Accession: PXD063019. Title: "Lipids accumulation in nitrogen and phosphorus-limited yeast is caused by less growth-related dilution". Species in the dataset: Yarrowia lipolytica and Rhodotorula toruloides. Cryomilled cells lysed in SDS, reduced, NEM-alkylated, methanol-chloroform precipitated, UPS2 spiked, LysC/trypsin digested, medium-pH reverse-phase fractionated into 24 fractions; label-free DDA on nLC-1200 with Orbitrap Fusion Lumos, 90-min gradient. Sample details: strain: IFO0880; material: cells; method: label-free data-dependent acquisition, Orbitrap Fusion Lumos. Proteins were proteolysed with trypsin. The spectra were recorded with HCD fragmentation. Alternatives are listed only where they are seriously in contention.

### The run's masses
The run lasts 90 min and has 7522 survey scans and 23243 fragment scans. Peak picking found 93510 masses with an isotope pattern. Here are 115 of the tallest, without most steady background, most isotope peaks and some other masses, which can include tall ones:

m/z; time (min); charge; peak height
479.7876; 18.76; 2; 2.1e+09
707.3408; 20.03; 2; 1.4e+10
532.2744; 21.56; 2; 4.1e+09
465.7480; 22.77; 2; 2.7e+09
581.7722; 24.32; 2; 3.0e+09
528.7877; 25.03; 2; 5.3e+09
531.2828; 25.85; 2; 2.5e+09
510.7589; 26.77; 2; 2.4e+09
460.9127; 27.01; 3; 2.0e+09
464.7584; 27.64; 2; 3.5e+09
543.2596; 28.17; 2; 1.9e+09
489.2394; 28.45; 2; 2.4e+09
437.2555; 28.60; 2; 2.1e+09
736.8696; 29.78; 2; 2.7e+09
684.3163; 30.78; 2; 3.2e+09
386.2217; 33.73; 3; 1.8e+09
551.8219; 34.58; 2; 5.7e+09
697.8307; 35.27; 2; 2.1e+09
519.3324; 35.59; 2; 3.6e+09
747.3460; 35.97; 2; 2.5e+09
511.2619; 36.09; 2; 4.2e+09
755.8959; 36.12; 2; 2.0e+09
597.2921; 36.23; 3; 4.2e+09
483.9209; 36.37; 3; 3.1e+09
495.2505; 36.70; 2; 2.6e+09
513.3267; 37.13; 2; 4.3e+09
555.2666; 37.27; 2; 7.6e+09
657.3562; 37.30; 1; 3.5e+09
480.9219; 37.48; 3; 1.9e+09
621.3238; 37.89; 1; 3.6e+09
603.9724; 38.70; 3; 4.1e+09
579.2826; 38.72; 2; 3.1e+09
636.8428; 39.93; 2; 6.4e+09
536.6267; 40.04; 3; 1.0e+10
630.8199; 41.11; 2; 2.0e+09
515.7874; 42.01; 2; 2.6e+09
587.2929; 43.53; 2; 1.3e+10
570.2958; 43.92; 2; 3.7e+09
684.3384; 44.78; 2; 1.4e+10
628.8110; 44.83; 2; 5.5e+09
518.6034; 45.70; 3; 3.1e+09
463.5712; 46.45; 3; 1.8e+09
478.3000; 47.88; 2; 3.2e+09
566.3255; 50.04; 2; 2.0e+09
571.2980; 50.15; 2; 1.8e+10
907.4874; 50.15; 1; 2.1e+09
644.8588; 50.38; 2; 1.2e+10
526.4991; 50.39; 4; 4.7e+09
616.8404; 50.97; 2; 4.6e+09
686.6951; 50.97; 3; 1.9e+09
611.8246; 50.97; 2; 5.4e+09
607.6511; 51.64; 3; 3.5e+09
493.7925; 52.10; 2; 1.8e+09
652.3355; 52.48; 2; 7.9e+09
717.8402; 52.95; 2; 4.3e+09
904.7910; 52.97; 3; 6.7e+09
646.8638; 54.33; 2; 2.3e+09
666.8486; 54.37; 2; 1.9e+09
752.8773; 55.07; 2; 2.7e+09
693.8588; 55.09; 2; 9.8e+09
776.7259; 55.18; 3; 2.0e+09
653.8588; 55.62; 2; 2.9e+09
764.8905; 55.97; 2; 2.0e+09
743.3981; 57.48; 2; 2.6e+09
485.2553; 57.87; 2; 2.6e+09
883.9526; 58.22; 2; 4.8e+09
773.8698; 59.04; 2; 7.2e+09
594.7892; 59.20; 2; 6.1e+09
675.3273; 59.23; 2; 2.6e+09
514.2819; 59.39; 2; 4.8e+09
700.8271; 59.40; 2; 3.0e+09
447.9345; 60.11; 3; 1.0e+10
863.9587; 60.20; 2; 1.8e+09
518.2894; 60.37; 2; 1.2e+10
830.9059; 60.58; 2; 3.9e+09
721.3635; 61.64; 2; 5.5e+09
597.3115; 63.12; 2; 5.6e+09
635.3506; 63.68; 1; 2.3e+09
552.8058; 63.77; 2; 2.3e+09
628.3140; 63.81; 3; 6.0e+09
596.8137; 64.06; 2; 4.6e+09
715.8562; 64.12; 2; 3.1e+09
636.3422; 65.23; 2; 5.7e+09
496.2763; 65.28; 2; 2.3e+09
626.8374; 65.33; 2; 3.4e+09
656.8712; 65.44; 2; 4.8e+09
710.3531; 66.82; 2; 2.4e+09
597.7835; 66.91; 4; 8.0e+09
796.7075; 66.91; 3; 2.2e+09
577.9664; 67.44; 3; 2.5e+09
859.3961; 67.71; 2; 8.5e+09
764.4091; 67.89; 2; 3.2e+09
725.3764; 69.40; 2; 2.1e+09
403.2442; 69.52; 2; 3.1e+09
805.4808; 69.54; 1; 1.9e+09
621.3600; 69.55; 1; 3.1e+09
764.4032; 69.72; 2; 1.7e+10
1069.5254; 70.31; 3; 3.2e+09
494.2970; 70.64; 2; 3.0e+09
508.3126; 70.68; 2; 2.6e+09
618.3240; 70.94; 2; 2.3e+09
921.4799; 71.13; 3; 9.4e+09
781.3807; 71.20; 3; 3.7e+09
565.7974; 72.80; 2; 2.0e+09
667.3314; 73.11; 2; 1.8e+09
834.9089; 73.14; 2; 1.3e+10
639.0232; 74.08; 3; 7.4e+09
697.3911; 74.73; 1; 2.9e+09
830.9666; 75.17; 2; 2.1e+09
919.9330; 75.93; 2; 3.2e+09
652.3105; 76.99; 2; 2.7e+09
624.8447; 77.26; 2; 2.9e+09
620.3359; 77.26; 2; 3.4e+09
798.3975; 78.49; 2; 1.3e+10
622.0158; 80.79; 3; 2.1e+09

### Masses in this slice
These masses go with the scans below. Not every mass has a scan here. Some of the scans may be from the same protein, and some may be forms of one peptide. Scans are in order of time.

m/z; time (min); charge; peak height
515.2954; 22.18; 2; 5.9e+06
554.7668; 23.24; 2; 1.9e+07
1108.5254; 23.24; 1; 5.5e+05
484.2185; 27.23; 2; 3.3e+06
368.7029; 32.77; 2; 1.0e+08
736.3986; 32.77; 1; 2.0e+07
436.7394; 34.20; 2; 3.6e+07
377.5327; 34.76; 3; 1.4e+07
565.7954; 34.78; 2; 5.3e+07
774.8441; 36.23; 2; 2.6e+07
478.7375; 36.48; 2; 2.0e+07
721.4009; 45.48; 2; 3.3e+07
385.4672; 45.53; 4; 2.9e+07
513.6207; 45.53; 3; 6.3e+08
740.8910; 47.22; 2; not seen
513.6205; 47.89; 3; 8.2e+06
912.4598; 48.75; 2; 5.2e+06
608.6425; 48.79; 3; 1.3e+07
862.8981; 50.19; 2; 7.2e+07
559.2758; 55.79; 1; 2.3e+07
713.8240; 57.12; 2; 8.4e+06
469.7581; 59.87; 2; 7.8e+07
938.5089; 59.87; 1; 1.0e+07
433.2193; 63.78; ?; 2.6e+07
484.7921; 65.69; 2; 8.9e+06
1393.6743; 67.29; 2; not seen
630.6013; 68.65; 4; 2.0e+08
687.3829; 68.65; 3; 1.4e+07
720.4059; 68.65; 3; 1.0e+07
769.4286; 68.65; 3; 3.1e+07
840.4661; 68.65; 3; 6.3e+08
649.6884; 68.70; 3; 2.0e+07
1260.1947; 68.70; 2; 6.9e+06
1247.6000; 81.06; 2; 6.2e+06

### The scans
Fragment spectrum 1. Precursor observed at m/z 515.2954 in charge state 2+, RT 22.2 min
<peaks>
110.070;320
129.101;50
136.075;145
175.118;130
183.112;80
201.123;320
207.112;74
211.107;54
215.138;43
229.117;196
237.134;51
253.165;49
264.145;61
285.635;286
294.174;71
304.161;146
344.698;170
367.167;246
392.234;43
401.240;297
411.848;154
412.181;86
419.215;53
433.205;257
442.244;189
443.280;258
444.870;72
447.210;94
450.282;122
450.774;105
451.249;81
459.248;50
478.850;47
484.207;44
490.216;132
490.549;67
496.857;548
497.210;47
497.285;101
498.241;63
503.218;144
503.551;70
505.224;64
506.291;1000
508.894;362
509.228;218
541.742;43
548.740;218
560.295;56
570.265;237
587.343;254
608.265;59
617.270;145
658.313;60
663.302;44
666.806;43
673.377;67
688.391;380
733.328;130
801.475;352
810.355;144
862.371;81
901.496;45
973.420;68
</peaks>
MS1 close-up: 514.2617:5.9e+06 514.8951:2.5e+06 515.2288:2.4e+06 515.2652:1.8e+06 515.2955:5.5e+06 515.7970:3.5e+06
Assignments: 450.282: y3, 587.343: y4, 294.174: y4++, 688.391: y5, 344.698: y5++, 801.475: y6, 401.240: y6++, 450.774: y7++, 229.117: b2, 442.244: b7++, 129.101: y1-H2O, 392.234: y6-H2O++, 211.107: b2-H2O, 201.123: a2, 506.291: p-H2O++, 110.070: imm H
Potential peptides: {"EVLTHFRK": "99%"}

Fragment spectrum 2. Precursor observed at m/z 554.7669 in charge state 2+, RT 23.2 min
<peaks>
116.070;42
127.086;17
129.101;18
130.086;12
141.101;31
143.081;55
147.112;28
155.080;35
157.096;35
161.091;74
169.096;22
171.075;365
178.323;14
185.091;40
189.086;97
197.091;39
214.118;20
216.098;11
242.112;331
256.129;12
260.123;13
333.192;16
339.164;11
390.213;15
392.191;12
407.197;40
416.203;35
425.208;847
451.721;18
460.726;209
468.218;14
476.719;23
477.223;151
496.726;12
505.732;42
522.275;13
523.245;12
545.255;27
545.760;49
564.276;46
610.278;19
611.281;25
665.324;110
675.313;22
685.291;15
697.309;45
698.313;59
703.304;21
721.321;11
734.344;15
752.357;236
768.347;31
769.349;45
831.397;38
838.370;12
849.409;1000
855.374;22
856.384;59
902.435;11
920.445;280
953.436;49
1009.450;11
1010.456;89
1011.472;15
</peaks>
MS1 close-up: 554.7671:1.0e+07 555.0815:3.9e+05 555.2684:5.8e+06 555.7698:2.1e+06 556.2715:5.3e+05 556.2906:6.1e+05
Assignments: 147.112: y1, 333.192: y2, 390.213: y3, 564.276: y5, 665.324: y6, 752.357: y7, 849.409: y8, 425.208: y8++, 920.445: y9, 460.726: y9++, 189.086: b2, 260.123: b3, 545.255: b6, 129.101: y1-H2O, 130.086: y1-NH3, 734.344: y7-H2O, 831.397: y8-H2O, 416.203: y8-H2O++, 902.435: y9-H2O, 451.721: y9-H2O++, 171.075: b2-H2O, 242.112: b3-H2O, 339.164: b4-H2O, 161.091: a2, 545.760: p-H2O++, 141.101: internal AP-CO, 157.096: internal PS-CO, 169.096: internal AP, 185.091: internal PS, 256.129: internal APS
Potential peptides: {"STAPSTSSGWK": "99%"}

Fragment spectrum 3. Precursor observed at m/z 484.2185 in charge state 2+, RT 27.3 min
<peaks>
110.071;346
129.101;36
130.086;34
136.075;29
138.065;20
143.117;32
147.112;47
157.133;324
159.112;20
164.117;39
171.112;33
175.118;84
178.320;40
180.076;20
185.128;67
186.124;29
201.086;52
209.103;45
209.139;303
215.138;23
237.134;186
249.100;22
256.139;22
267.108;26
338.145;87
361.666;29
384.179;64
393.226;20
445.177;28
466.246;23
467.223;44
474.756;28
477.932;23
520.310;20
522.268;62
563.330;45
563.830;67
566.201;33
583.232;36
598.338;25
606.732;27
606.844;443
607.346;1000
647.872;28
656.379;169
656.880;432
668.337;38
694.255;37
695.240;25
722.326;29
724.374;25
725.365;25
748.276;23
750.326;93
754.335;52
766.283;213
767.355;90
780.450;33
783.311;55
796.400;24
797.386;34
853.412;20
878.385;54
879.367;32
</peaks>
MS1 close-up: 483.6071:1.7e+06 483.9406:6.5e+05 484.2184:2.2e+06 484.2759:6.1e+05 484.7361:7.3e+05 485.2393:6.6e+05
Assignments: 783.311: y6, 185.128: b2, 393.226: b4, 522.268: b5, 750.326: b6, 878.385: b7, 201.086: y2-NH3, 695.240: y5-NH3, 766.283: y6-NH3, 879.367: y7-NH3, 157.133: a2, 722.326: a6, 338.145: internal AHE, 566.201: internal AHEC[+125.0477], 110.071: imm H
Potential peptides: {"AIAHEC[+125.0477]QA": "98%"}

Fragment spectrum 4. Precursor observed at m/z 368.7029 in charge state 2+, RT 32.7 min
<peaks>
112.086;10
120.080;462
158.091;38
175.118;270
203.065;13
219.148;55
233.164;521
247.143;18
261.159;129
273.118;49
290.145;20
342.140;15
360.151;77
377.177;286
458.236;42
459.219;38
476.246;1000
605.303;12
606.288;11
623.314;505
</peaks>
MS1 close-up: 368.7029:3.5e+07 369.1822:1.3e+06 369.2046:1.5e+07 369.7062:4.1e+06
Assignments: 623.314: y6, 261.159: b2, 476.246: b5, 459.219: y5-NH3, 605.303: y6-H2O, 606.288: y6-NH3, 458.236: b5-H2O, 233.164: a2, 273.118: internal GTN, 120.080: imm F
Potential peptides: {"LFGGTNK": "95%"}

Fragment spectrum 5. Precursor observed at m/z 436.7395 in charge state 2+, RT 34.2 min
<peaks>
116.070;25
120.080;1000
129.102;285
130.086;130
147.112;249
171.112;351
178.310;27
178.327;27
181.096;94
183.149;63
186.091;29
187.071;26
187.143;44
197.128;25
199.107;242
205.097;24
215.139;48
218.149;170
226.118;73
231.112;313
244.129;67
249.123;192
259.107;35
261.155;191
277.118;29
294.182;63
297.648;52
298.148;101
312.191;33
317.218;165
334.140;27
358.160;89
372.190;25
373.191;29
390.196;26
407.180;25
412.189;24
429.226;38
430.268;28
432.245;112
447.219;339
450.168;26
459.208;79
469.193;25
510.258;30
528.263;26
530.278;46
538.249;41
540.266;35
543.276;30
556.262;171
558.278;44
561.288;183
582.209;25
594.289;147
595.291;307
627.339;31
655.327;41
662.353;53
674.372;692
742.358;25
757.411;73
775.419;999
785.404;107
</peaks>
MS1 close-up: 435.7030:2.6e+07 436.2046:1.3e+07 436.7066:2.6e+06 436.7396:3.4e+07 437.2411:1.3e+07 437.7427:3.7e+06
Assignments: 147.112: y1, 218.149: y2, 317.218: y3, 432.245: y4, 561.288: y5, 674.372: y6, 775.419: y7, 199.107: b2, 312.191: b3, 556.262: b5, 655.327: b6, 129.102: y1-H2O, 130.086: y1-NH3, 543.276: y5-H2O, 757.411: y7-H2O, 181.096: b2-H2O, 294.182: b3-H2O, 538.249: b5-H2O, 171.112: a2, 528.263: a5, 627.339: a6, 187.143: internal TL-CO, 197.128: internal TL-H2O, 215.139: internal TL, 358.160: internal LED, 459.208: internal TLED
Potential peptides: {"PTLEDVAK": "99%"}

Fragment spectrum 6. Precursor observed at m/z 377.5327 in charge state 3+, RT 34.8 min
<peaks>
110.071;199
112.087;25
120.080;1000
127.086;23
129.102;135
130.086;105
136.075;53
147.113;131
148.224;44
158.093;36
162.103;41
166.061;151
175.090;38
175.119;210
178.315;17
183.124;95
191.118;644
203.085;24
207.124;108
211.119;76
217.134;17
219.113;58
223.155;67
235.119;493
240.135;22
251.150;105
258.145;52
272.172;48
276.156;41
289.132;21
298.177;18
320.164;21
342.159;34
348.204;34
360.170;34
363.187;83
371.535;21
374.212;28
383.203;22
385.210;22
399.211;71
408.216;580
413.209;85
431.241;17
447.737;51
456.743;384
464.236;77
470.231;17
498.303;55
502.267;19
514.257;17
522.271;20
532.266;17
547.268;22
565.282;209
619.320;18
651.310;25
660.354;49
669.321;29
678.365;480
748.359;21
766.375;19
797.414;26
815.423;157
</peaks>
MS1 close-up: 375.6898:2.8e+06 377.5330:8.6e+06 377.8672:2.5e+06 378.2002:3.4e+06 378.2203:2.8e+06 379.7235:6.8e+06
Assignments: 147.113: y1, 276.156: y2, 363.187: y3, 464.236: y4, 565.282: y5, 678.365: y6, 815.423: y7, 408.216: y7++, 456.743: y8++, 219.113: b2, 129.102: y1-H2O, 130.086: y1-NH3, 258.145: y2-H2O, 547.268: y5-H2O, 660.354: y6-H2O, 797.414: y7-H2O, 399.211: y7-H2O++, 447.737: y8-H2O++, 191.118: a2, 207.124: internal PH-CO, 223.155: internal HL-CO, 235.119: internal PH, 251.150: internal HL, 348.204: internal PHL, 110.071: imm H, 120.080: imm F
Potential peptides: {"AFPHLTTSEK": "99%"}

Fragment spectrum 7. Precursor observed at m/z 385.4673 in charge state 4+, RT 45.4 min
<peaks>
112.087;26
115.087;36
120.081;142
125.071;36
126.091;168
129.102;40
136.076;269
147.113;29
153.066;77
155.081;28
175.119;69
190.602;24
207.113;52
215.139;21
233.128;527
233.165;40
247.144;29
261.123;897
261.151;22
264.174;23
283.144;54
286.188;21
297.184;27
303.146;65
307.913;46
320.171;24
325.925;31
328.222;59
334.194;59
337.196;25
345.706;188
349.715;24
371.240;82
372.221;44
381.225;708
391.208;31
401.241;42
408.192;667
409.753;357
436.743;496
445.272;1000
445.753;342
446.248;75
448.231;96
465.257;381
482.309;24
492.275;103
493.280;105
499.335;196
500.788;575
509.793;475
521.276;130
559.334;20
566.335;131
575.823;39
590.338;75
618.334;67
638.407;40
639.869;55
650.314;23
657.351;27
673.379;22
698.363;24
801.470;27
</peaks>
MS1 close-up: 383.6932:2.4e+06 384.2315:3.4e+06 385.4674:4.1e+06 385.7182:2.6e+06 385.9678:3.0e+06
Assignments: 147.113: y1, 499.335: y4, 328.222: y5++, 409.753: y6++, 445.272: y7++, 297.184: y7+++, 509.793: y8++, 566.335: y9++, 639.869: y10++, 261.123: b2, 408.192: b3, 521.276: b4, 650.314: b5, 129.102: y1-H2O, 286.188: y2-NH3, 482.309: y4-NH3, 638.407: y5-NH3, 801.470: y6-NH3, 401.241: y6-NH3++, 500.788: y8-H2O++, 233.128: a2, 493.280: a4, 320.171: internal YR, 391.208: internal AYR, 112.087: imm R-NH3, 120.081: imm F, 136.076: imm Y
Potential peptides: {"PYFLEAYRPVRK": "99%"}

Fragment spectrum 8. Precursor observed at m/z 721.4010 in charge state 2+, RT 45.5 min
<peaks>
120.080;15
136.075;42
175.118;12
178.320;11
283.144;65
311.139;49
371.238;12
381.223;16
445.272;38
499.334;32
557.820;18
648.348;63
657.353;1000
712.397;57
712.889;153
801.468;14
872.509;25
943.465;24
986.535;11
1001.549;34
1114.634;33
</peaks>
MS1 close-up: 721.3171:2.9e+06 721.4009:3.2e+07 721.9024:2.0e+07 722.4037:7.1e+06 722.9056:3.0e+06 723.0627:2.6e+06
Relative to scan 7, the neutral mass is about 97.05 Da lighter. The peaks in common include scan 7's y4 and y7++. Moved by the same mass: that scan's b3 to 311.139 (b2 here).
Assignments: 499.334: y4, 445.272: y7++, 311.139: b2, 943.465: b7, 648.348: b10++, 801.468: y6-NH3, 872.509: y7-NH3, 1001.549: y8-NH3, 1114.634: y9-NH3, 557.820: y9-NH3++, 283.144: a2, 712.397: p-H2O++, 712.889: p-NH3++, 120.080: imm F, 136.075: imm Y
Potential peptides: {"YFLEAYRPVRK": "90%"}

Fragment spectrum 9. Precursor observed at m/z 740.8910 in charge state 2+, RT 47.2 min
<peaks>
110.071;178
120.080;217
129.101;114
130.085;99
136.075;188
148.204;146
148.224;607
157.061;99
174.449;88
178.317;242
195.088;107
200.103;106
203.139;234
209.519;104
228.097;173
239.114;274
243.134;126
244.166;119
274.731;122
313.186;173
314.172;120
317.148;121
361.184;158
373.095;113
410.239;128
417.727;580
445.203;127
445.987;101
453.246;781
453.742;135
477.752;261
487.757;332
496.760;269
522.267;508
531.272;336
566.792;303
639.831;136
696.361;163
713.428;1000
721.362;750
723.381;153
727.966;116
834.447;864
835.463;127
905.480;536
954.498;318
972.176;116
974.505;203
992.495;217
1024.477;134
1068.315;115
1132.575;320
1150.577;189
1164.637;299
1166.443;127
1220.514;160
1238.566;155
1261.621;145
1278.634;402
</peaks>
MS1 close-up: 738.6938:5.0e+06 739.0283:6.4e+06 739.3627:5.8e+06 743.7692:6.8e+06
Assignments: 203.139: y2, 239.114: b2, 721.362: b8, 361.184: b8++, 834.447: b9, 417.727: b9++, 905.480: b10, 453.246: b10++, 496.760: b11++, 1150.577: b13, 1278.634: b14, 639.831: b14++, 696.361: b15++, 313.186: y3-H2O, 314.172: y3-NH3, 974.505: b11-H2O, 487.757: b11-H2O++, 531.272: b12-H2O++, 1132.575: b13-H2O, 566.792: b13-H2O++, 1261.621: b14-NH3, 200.103: internal AQ, 317.148: internal ASSA, 110.071: imm H
Potential peptides: {"THPAATAAIASSAQLA": "99%"}

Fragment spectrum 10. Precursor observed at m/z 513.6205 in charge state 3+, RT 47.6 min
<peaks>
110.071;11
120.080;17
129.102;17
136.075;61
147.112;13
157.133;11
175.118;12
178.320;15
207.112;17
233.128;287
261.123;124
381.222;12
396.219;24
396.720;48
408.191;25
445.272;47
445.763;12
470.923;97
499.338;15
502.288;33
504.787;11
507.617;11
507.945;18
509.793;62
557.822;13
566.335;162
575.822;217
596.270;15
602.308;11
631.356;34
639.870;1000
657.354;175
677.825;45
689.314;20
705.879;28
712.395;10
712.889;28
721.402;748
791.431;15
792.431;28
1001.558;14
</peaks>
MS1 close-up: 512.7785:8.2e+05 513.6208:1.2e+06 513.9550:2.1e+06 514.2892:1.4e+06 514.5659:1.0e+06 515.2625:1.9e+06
The same neutral mass as scan 7, at another charge, but 2 min later. The peaks in common include scan 7's b2, b3, y1, y4, y7++, y8++, y9++ and y10++.
Assignments: 147.112: y1, 499.338: y4, 445.272: y7++, 509.793: y8++, 566.335: y9++, 639.870: y10++, 721.402: y11++, 261.123: b2, 408.191: b3, 129.102: y1-H2O, 1001.558: y8-NH3, 557.822: y9-NH3++, 631.356: y10-NH3++, 712.395: y11-H2O++, 712.889: y11-NH3++, 233.128: a2, 507.617: p-H2O+++, 507.945: p-NH3+++, 120.080: imm F, 136.075: imm Y
Potential peptides: {"PYFLEAYRPVRK": "99%"}

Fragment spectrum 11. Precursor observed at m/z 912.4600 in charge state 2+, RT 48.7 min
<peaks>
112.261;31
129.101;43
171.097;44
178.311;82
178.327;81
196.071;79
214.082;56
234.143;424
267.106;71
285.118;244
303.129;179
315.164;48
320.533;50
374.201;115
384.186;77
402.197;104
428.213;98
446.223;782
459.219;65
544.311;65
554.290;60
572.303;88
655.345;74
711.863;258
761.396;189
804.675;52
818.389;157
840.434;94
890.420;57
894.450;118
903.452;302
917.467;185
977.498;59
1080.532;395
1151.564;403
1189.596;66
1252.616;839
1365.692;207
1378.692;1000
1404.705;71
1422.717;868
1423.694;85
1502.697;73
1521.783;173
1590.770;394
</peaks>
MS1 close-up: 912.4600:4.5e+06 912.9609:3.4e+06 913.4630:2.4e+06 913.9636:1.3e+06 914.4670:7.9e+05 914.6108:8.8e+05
Assignments: 234.143: y2, 446.223: y4, 917.467: y8, 1080.532: y9, 1151.564: y10, 1252.616: y11, 1365.692: y12, 1422.717: y13, 711.863: y13++, 1521.783: y14, 761.396: y14++, 840.434: y16++, 303.129: b4, 402.197: b5, 459.219: b6, 572.303: b7, 1378.692: b14, 1590.770: b16, 129.101: y1-H2O, 428.213: y4-H2O, 1404.705: y13-H2O, 214.082: b3-H2O, 285.118: b4-H2O, 384.186: b5-H2O, 554.290: b7-H2O, 655.345: b8-H2O, 374.201: a5, 544.311: a7, 903.452: p-H2O++, 315.164: internal SAVG
Potential peptides: {"GSSAVGLTAYVTRDPDSK": "99%"}

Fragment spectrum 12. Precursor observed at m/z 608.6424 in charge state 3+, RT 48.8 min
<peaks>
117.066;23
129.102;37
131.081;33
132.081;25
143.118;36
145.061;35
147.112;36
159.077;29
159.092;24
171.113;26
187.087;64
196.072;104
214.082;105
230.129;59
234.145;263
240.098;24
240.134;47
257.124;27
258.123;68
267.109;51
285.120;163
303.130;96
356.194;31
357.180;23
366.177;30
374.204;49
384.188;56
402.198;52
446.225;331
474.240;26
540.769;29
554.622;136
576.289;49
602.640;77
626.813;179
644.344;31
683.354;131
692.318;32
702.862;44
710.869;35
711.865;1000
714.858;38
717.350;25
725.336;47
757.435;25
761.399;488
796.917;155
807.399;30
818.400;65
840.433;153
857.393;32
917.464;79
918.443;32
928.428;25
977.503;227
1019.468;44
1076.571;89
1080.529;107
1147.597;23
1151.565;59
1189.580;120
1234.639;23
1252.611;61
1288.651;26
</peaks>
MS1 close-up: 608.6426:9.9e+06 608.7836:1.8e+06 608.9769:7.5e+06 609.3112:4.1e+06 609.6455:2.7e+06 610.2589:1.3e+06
Same neutral mass as scan 11, at another charge and at about the same time. The peaks in common include that scan's y4, y8, y9, y10, y11, y13++, y14++ and y16++.
Assignments: 147.112: y1, 234.145: y2, 446.225: y4, 717.350: y6, 818.400: y7, 917.464: y8, 1080.529: y9, 540.769: y9++, 1151.565: y10, 576.289: y10++, 1252.611: y11, 626.813: y11++, 683.354: y12++, 711.865: y13++, 761.399: y14++, 796.917: y15++, 840.433: y16++, 145.061: b2, 303.130: b4, 402.198: b5, 129.102: y1-H2O, 702.862: y13-H2O++, 214.082: b3-H2O, 285.120: b4-H2O, 384.188: b5-H2O, 117.066: a2, 374.204: a5, 602.640: p-H2O+++, 131.081: internal SA-CO, 143.118: internal AV-CO, 159.077: internal SA, 171.113: internal AV
Potential peptides: {"GSSAVGLTAYVTRDPDSK": "99%"}

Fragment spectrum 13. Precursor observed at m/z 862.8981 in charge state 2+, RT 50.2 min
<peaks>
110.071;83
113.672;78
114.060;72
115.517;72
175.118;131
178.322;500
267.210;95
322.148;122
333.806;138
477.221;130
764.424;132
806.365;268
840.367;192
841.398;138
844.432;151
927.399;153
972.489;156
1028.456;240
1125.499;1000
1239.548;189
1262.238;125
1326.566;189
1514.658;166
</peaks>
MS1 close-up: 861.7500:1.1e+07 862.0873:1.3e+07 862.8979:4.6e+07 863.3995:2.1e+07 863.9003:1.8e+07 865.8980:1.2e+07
Assignments: 175.118: y1, 477.221: y4, 840.367: y7, 927.399: y8, 1028.456: y9, 1125.499: y10, 1239.548: y11, 1326.566: y12, 1514.658: y14, 806.365: y15++
Potential peptides: {"LPSTSNPTSFTDMNGR": "99%"}

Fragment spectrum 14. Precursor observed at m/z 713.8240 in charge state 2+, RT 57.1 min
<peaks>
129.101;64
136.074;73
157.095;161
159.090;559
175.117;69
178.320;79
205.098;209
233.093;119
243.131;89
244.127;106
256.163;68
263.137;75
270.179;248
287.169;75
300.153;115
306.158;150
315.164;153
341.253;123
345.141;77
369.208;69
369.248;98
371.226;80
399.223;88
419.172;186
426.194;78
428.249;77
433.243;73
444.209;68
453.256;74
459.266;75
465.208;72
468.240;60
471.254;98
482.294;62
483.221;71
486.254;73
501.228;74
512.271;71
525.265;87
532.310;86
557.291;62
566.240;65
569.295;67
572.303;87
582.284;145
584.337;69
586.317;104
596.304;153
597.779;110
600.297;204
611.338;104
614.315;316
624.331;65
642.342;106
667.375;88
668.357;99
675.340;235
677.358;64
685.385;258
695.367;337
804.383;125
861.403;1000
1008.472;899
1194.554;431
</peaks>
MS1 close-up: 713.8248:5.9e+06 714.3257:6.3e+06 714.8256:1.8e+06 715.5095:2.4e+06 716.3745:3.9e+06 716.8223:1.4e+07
Assignments: 175.117: y1, 459.266: y4, 675.340: y6, 804.383: y7, 861.403: y8, 1008.472: y9, 1194.554: y10, 597.779: y10++, 233.093: b2, 419.172: b3, 566.240: b4, 205.098: a2, 159.090: imm W
Potential peptides: {"TMWFGESEANVR": "99%"}

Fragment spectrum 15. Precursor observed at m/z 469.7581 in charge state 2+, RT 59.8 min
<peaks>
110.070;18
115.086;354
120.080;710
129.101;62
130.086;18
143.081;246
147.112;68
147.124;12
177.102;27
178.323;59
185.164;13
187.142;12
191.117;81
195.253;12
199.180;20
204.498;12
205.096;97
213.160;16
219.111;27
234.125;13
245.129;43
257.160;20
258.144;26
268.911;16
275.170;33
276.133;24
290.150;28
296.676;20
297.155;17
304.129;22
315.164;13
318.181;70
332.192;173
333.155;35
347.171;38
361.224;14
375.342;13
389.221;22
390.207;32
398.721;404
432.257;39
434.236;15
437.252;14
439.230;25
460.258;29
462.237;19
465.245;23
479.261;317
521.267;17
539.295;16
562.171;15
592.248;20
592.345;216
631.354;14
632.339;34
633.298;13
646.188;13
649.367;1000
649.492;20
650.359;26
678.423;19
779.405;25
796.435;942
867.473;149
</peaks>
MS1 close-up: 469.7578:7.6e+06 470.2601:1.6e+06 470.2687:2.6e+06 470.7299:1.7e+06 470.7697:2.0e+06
Assignments: 147.112: y1, 275.170: y2, 332.192: y3, 479.261: y4, 592.345: y5, 296.676: y5++, 649.367: y6, 796.435: y7, 398.721: y7++, 867.473: y8, 434.236: y8++, 143.081: b2, 290.150: b3, 347.171: b4, 460.258: b5, 129.101: y1-H2O, 130.086: y1-NH3, 257.160: y2-H2O, 258.144: y2-NH3, 315.164: y3-NH3, 462.237: y4-NH3, 632.339: y6-NH3, 779.405: y7-NH3, 390.207: y7-NH3++, 115.086: a2, 177.102: internal FG-CO, 191.117: internal AF-CO, 205.096: internal FG, 219.111: internal AF, 276.133: internal AFG, 318.181: internal FGL, 333.155: internal FGQ, 389.221: internal AFGL, 120.080: imm F
Potential peptides: {"AAFGLFGQK": "99%"}

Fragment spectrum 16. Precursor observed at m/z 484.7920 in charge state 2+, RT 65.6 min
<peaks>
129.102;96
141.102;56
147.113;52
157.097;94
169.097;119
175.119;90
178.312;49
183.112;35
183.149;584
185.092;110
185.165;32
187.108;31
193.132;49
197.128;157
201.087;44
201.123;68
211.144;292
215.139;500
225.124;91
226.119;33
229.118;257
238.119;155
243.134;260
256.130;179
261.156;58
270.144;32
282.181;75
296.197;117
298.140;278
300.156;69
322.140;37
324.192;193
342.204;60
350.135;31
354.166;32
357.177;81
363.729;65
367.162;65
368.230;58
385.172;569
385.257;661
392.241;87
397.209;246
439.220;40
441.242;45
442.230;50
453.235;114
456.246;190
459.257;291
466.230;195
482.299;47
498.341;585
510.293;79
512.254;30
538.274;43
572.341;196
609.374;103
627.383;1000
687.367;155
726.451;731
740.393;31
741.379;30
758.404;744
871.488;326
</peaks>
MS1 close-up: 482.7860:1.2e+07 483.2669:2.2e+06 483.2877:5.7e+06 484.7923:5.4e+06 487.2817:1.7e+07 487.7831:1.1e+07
Assignments: 175.119: y1, 385.257: y3, 498.341: y4, 627.383: y5, 726.451: y6, 363.729: y6++, 243.134: b2, 342.204: b3, 368.230: y3-NH3, 609.374: y5-H2O, 225.124: b2-H2O, 324.192: b3-H2O, 453.235: b4-H2O, 215.139: a2, 183.149: internal LP-CO, 201.123: internal VE-CO, 211.144: internal LP, 229.118: internal VE
Potential peptides: {"ELVELPLR": "80%"}

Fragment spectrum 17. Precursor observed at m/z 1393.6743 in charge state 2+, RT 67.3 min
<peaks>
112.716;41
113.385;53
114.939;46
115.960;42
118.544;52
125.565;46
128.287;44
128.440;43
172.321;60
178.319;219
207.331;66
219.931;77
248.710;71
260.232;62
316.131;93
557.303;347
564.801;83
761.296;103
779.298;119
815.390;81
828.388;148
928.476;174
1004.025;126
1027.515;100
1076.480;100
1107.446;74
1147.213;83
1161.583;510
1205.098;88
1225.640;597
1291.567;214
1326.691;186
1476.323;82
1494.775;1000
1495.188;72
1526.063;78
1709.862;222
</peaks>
Assignments: nothing assigned
Potential peptides: not identified

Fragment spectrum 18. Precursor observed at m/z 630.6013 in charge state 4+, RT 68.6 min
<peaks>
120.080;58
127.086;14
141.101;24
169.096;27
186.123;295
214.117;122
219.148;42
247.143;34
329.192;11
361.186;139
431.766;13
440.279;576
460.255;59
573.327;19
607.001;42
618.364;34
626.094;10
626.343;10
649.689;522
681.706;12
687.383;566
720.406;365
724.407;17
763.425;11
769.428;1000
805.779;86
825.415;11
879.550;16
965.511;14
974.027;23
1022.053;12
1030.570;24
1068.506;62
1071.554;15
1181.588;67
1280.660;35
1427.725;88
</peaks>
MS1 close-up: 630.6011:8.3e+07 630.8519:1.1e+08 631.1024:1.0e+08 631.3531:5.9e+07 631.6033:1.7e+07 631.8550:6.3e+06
Assignments: 329.192: y3, 879.550: y8, 440.279: y8++, 618.364: y11++, 724.407: y13++, 607.001: y16+++, 974.027: y18++, 649.689: y18+++, 1030.570: y19++, 687.383: y19+++, 720.406: y20+++, 769.428: y21+++, 214.117: b2, 361.186: b3, 460.255: b4, 431.766: y8-NH3++, 965.511: y18-NH3++, 1022.053: y19-NH3++, 186.123: a2, 626.094: p-H2O++++, 626.343: p-NH3++++, 141.101: internal PA-CO, 169.096: internal PA, 219.148: internal VF-CO, 247.143: internal VF, 120.080: imm F
Potential peptides: {"NVFVIGATNRPDQIDPALLRPGR": "99%"}

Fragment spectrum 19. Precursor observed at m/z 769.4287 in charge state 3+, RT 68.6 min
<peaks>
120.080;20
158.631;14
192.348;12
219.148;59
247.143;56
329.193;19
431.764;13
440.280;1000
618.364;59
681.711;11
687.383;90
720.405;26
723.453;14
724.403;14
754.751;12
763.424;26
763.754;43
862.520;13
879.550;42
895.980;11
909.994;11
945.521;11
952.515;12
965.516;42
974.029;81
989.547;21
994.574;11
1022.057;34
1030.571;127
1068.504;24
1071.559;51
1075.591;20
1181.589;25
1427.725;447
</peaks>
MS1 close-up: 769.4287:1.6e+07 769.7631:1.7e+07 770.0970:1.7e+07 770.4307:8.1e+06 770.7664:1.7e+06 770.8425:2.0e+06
Relative to scan 18, this peptide measures about 213.11 Da lighter. The two peak together, so the shorter may have broken off the longer in the ion source. Recurring here: that scan's y8, y8++, y11++, y13++, y18++, y19++, y19+++ and y20+++. Moved by the same mass: scan 18's b4 to 247.143 (b2 here).
Assignments: 329.193: y3, 879.550: y8, 440.280: y8++, 994.574: y9, 618.364: y11++, 724.403: y13++, 909.994: y16++, 945.521: y17++, 974.029: y18++, 1030.571: y19++, 687.383: y19+++, 720.405: y20+++, 247.143: b2, 1071.559: b10, 1427.725: b13, 989.547: b18++, 862.520: y8-NH3, 431.764: y8-NH3++, 965.516: y18-NH3++, 1022.057: y19-NH3++, 219.148: a2, 763.424: p-H2O+++, 763.754: p-NH3+++, 120.080: imm F
Potential peptides: {"FVIGATNRPDQIDPALLRPGR": "90%"}

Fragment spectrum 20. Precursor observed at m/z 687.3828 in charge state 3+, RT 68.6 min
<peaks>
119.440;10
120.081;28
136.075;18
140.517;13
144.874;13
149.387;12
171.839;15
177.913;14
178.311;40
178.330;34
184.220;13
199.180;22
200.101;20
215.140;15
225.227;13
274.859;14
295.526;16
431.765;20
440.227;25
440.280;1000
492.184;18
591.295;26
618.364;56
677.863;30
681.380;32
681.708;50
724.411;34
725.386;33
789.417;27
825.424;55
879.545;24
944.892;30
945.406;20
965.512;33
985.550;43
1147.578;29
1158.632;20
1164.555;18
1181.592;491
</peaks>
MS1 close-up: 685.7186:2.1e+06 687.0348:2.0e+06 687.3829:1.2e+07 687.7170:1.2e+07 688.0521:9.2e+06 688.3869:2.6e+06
Compared with scan 19, this peptide measures about 246.14 Da lighter. The two peak together, so the shorter may have broken off the longer in the ion source. Recurring here: that scan's y8, y8++, y11++ and y13++. Moved by the same mass: that scan's b10 to 825.424 (b8 here), b13 to 1181.592 (b11 here).
Assignments: 879.545: y8, 440.280: y8++, 618.364: y11++, 724.411: y13++, 825.424: b8, 1181.592: b11, 591.295: b11++, 431.765: y8-NH3++, 965.512: y18-NH3++, 1164.555: b11-NH3, 681.380: p-H2O+++, 681.708: p-NH3+++
Potential peptides: {"IGATNRPDQIDPALLRPGR": "60%"}

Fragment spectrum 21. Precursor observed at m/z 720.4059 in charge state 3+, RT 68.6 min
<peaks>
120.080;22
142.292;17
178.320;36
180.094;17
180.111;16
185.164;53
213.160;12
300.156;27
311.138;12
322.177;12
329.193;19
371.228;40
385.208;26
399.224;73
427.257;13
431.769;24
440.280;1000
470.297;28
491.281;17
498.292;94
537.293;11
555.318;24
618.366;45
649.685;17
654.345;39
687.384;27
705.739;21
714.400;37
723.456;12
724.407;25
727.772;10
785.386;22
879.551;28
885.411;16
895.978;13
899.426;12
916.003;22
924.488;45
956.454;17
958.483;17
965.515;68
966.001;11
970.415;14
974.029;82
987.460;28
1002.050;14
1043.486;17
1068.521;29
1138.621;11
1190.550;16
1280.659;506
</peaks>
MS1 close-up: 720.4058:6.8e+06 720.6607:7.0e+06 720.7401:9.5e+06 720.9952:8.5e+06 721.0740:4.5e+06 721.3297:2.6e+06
Compared with scan 19, this peptide measures about 147.07 Da lighter. The two peak together, so the shorter may have broken off the longer in the ion source. The peaks in common include scan 19's y3, y8, y8++, y11++, y13++, y18++ and y19+++. Shifted by that mass: scan 19's b10 to 924.488 (b9 here), b13 to 1280.659 (b12 here).
Assignments: 329.193: y3, 879.551: y8, 440.280: y8++, 618.366: y11++, 724.407: y13++, 974.029: y18++, 649.685: y18+++, 687.384: y19+++, 213.160: b2, 924.488: b9, 1280.659: b12, 431.769: y8-NH3++, 965.515: y18-NH3++, 185.164: a2, 714.400: p-H2O+++
Potential peptides: {"VIGATNRPDQIDPALLRPGR": "90%"}

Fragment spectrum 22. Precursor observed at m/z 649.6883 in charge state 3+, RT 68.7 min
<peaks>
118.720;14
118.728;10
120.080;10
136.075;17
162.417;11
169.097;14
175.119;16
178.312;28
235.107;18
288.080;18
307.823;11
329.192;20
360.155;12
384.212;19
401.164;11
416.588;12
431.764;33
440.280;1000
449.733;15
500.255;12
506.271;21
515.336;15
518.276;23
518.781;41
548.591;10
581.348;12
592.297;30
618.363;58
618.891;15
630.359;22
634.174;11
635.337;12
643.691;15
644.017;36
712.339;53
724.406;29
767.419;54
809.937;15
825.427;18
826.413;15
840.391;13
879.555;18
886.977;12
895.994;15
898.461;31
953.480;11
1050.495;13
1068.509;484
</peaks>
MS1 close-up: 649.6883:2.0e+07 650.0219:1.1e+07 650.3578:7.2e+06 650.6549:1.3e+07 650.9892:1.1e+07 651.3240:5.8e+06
Relative to scan 21, this peptide measures about 212.15 Da lighter. Shared peaks include that scan's y3, y8, y8++, y11++ and y13++. Shifted by that mass: scan 21's b9 to 712.339 (b7 here), b12 to 1068.509 (b10 here).
Assignments: 175.119: y1, 329.192: y3, 879.555: y8, 440.280: y8++, 618.363: y11++, 724.406: y13++, 500.255: b5, 712.339: b7, 840.391: b8, 953.480: b9, 1068.509: b10, 809.937: b15++, 886.977: b17++, 581.348: y5-NH3, 431.764: y8-NH3++, 1050.495: b10-H2O, 643.691: p-H2O+++, 644.017: p-NH3+++, 169.097: internal PA
Potential peptides: {"GATNRPDQIDPALLRPGR": "90%"}

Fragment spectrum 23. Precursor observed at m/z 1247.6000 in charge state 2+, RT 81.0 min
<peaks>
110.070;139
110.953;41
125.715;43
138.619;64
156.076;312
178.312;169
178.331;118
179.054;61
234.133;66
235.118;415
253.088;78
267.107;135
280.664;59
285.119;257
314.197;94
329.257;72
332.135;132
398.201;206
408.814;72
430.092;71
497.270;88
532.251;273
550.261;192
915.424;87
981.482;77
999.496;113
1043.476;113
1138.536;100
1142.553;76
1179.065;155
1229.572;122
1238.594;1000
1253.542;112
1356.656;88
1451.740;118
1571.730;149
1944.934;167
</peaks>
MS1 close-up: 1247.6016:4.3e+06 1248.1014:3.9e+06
Assignments: 156.076: y1, 285.119: y2, 398.201: y3, 497.270: y4, 915.424: y8, 1043.476: y9, 1142.553: y10, 1356.656: y12, 1571.730: y14, 1944.934: y17, 1179.065: y21++, 235.118: b2, 550.261: b5, 1138.536: b10, 267.107: y2-H2O, 332.135: b3-H2O, 532.251: b5-H2O, 1238.594: p-H2O++, 110.070: imm H
Potential peptides: {"HPDSLPYLSQDVVQADMTVIEH": "85%", "HPDSLPYLSQDVVQADMTVLEH": "10%"}
The I/L forms fit the peaks equally well.

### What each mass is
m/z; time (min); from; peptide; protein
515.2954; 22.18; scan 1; EVLTHFRK; FGENESH: predicted gene_8.213 protein (A0A0K3CIM6)
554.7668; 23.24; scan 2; STAPSTSSGWK; FGENESH: predicted gene_8.213 protein (A0A0K3CIM6)
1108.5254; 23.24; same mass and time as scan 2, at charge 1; STAPSTSSGWK; FGENESH: predicted gene_8.213 protein (A0A0K3CIM6)
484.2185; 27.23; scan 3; AIAHEC[+125.0477]QA; RHTO0S01e14246g1_1 (A0A061AEV6)
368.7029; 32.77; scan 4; LFGGTNK; DNA helicase (A0A0K3C9U6)
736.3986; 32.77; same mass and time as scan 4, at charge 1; LFGGTNK; DNA helicase (A0A0K3C9U6)
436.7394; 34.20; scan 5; PTLEDVAK; NAD-dependent protein deacetylase (A0A2S9ZWY8)
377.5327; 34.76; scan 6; AFPHLTTSEK; NAD-dependent protein deacetylase (A0A2S9ZWY8)
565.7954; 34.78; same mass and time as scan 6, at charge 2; AFPHLTTSEK; NAD-dependent protein deacetylase (A0A2S9ZWY8)
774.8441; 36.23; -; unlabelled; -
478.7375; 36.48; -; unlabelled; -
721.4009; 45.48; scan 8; YFLEAYRPVRK; RHTO0S01e14246g1_1 (A0A061AEV6)
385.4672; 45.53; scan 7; PYFLEAYRPVRK; RHTO0S01e14246g1_1 (A0A061AEV6)
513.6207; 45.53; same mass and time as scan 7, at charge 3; PYFLEAYRPVRK; RHTO0S01e14246g1_1 (A0A061AEV6)
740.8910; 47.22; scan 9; THPAATAAIASSAQLA; Large ribosomal subunit protein bL21m (A0A0K3CNU6)
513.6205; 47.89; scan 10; PYFLEAYRPVRK; RHTO0S01e14246g1_1 (A0A061AEV6)
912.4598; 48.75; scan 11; GSSAVGLTAYVTRDPDSK; DNA helicase (A0A0K3C9U6)
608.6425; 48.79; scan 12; GSSAVGLTAYVTRDPDSK; DNA helicase (A0A0K3C9U6)
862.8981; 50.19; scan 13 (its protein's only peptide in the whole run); LPSTSNPTSFTDMNGR; Uncharacterized protein (A0A2T0A109) (rests on one peptide)
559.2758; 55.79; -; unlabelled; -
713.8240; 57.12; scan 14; TMWFGESEANVR; RHTO0S01e14246g1_1 (A0A061AEV6)
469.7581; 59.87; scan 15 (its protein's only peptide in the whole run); AAFGLFGQK; P-loop containing nucleoside triphosphate hydrolase protein (A0A2T0AFJ9) (rests on one peptide)
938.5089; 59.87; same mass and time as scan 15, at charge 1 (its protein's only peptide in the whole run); AAFGLFGQK; P-loop containing nucleoside triphosphate hydrolase protein (A0A2T0AFJ9) (rests on one peptide)
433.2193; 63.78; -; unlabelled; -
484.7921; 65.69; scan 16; ELVELPLR (uncertain); RHTO0S01e14246g1_1 (A0A061AEV6), if the peptide is right
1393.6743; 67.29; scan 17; unlabelled; -
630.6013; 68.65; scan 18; NVFVIGATNRPDQIDPALLRPGR; RHTO0S01e14246g1_1 (A0A061AEV6)
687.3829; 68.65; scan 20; IGATNRPDQIDPALLRPGR (uncertain); RHTO0S01e14246g1_1 (A0A061AEV6), if the peptide is right
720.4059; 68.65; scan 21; VIGATNRPDQIDPALLRPGR; RHTO0S01e14246g1_1 (A0A061AEV6)
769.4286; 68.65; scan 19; FVIGATNRPDQIDPALLRPGR; RHTO0S01e14246g1_1 (A0A061AEV6)
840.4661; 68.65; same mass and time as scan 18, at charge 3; NVFVIGATNRPDQIDPALLRPGR; RHTO0S01e14246g1_1 (A0A061AEV6)
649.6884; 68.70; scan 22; GATNRPDQIDPALLRPGR; RHTO0S01e14246g1_1 (A0A061AEV6)
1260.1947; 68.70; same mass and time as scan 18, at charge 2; NVFVIGATNRPDQIDPALLRPGR; RHTO0S01e14246g1_1 (A0A061AEV6)
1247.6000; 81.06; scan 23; HPDSLPYLSQDVVQADMTVIEH; Large ribosomal subunit protein bL21m (A0A0K3CNU6)

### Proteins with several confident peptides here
- Scans 1 and 2: 2 peptides of FGENESH: predicted gene_8.213 protein (FGENESH: predicted gene_8.213, A0A0K3CIM6). These scans cover residues 668-678 and 1244-1251 of its 1270 residues.
- Scans 3, 7, 8, 10, 14, 18, 19, 21 and 22: 8 peptides of RHTO0S01e14246g1_1 (RHTO0S_01e14246g, A0A061AEV6). These scans cover residues 139-150, 532-539, 551-562 and 619-641 of its 823 residues. Scans 16 and 20 may belong here too.
- Scans 4, 11 and 12: 2 peptides of DNA helicase (FGENESH: predicted gene_4.171, A0A0K3C9U6). These scans cover residues 675-681 and 731-748 of its 1074 residues.
- Scans 5 and 6: 2 peptides of NAD-dependent protein deacetylase (AAT19DRAFT_11475, A0A2S9ZWY8). These scans cover residues 11-28 of its 416 residues.
- Scans 9 and 23: 2 peptides of Large ribosomal subunit protein bL21m (FGENESH: predicted gene_16.161, A0A0K3CNU6). These scans cover residues 179-194 and 222-243 of its 283 residues.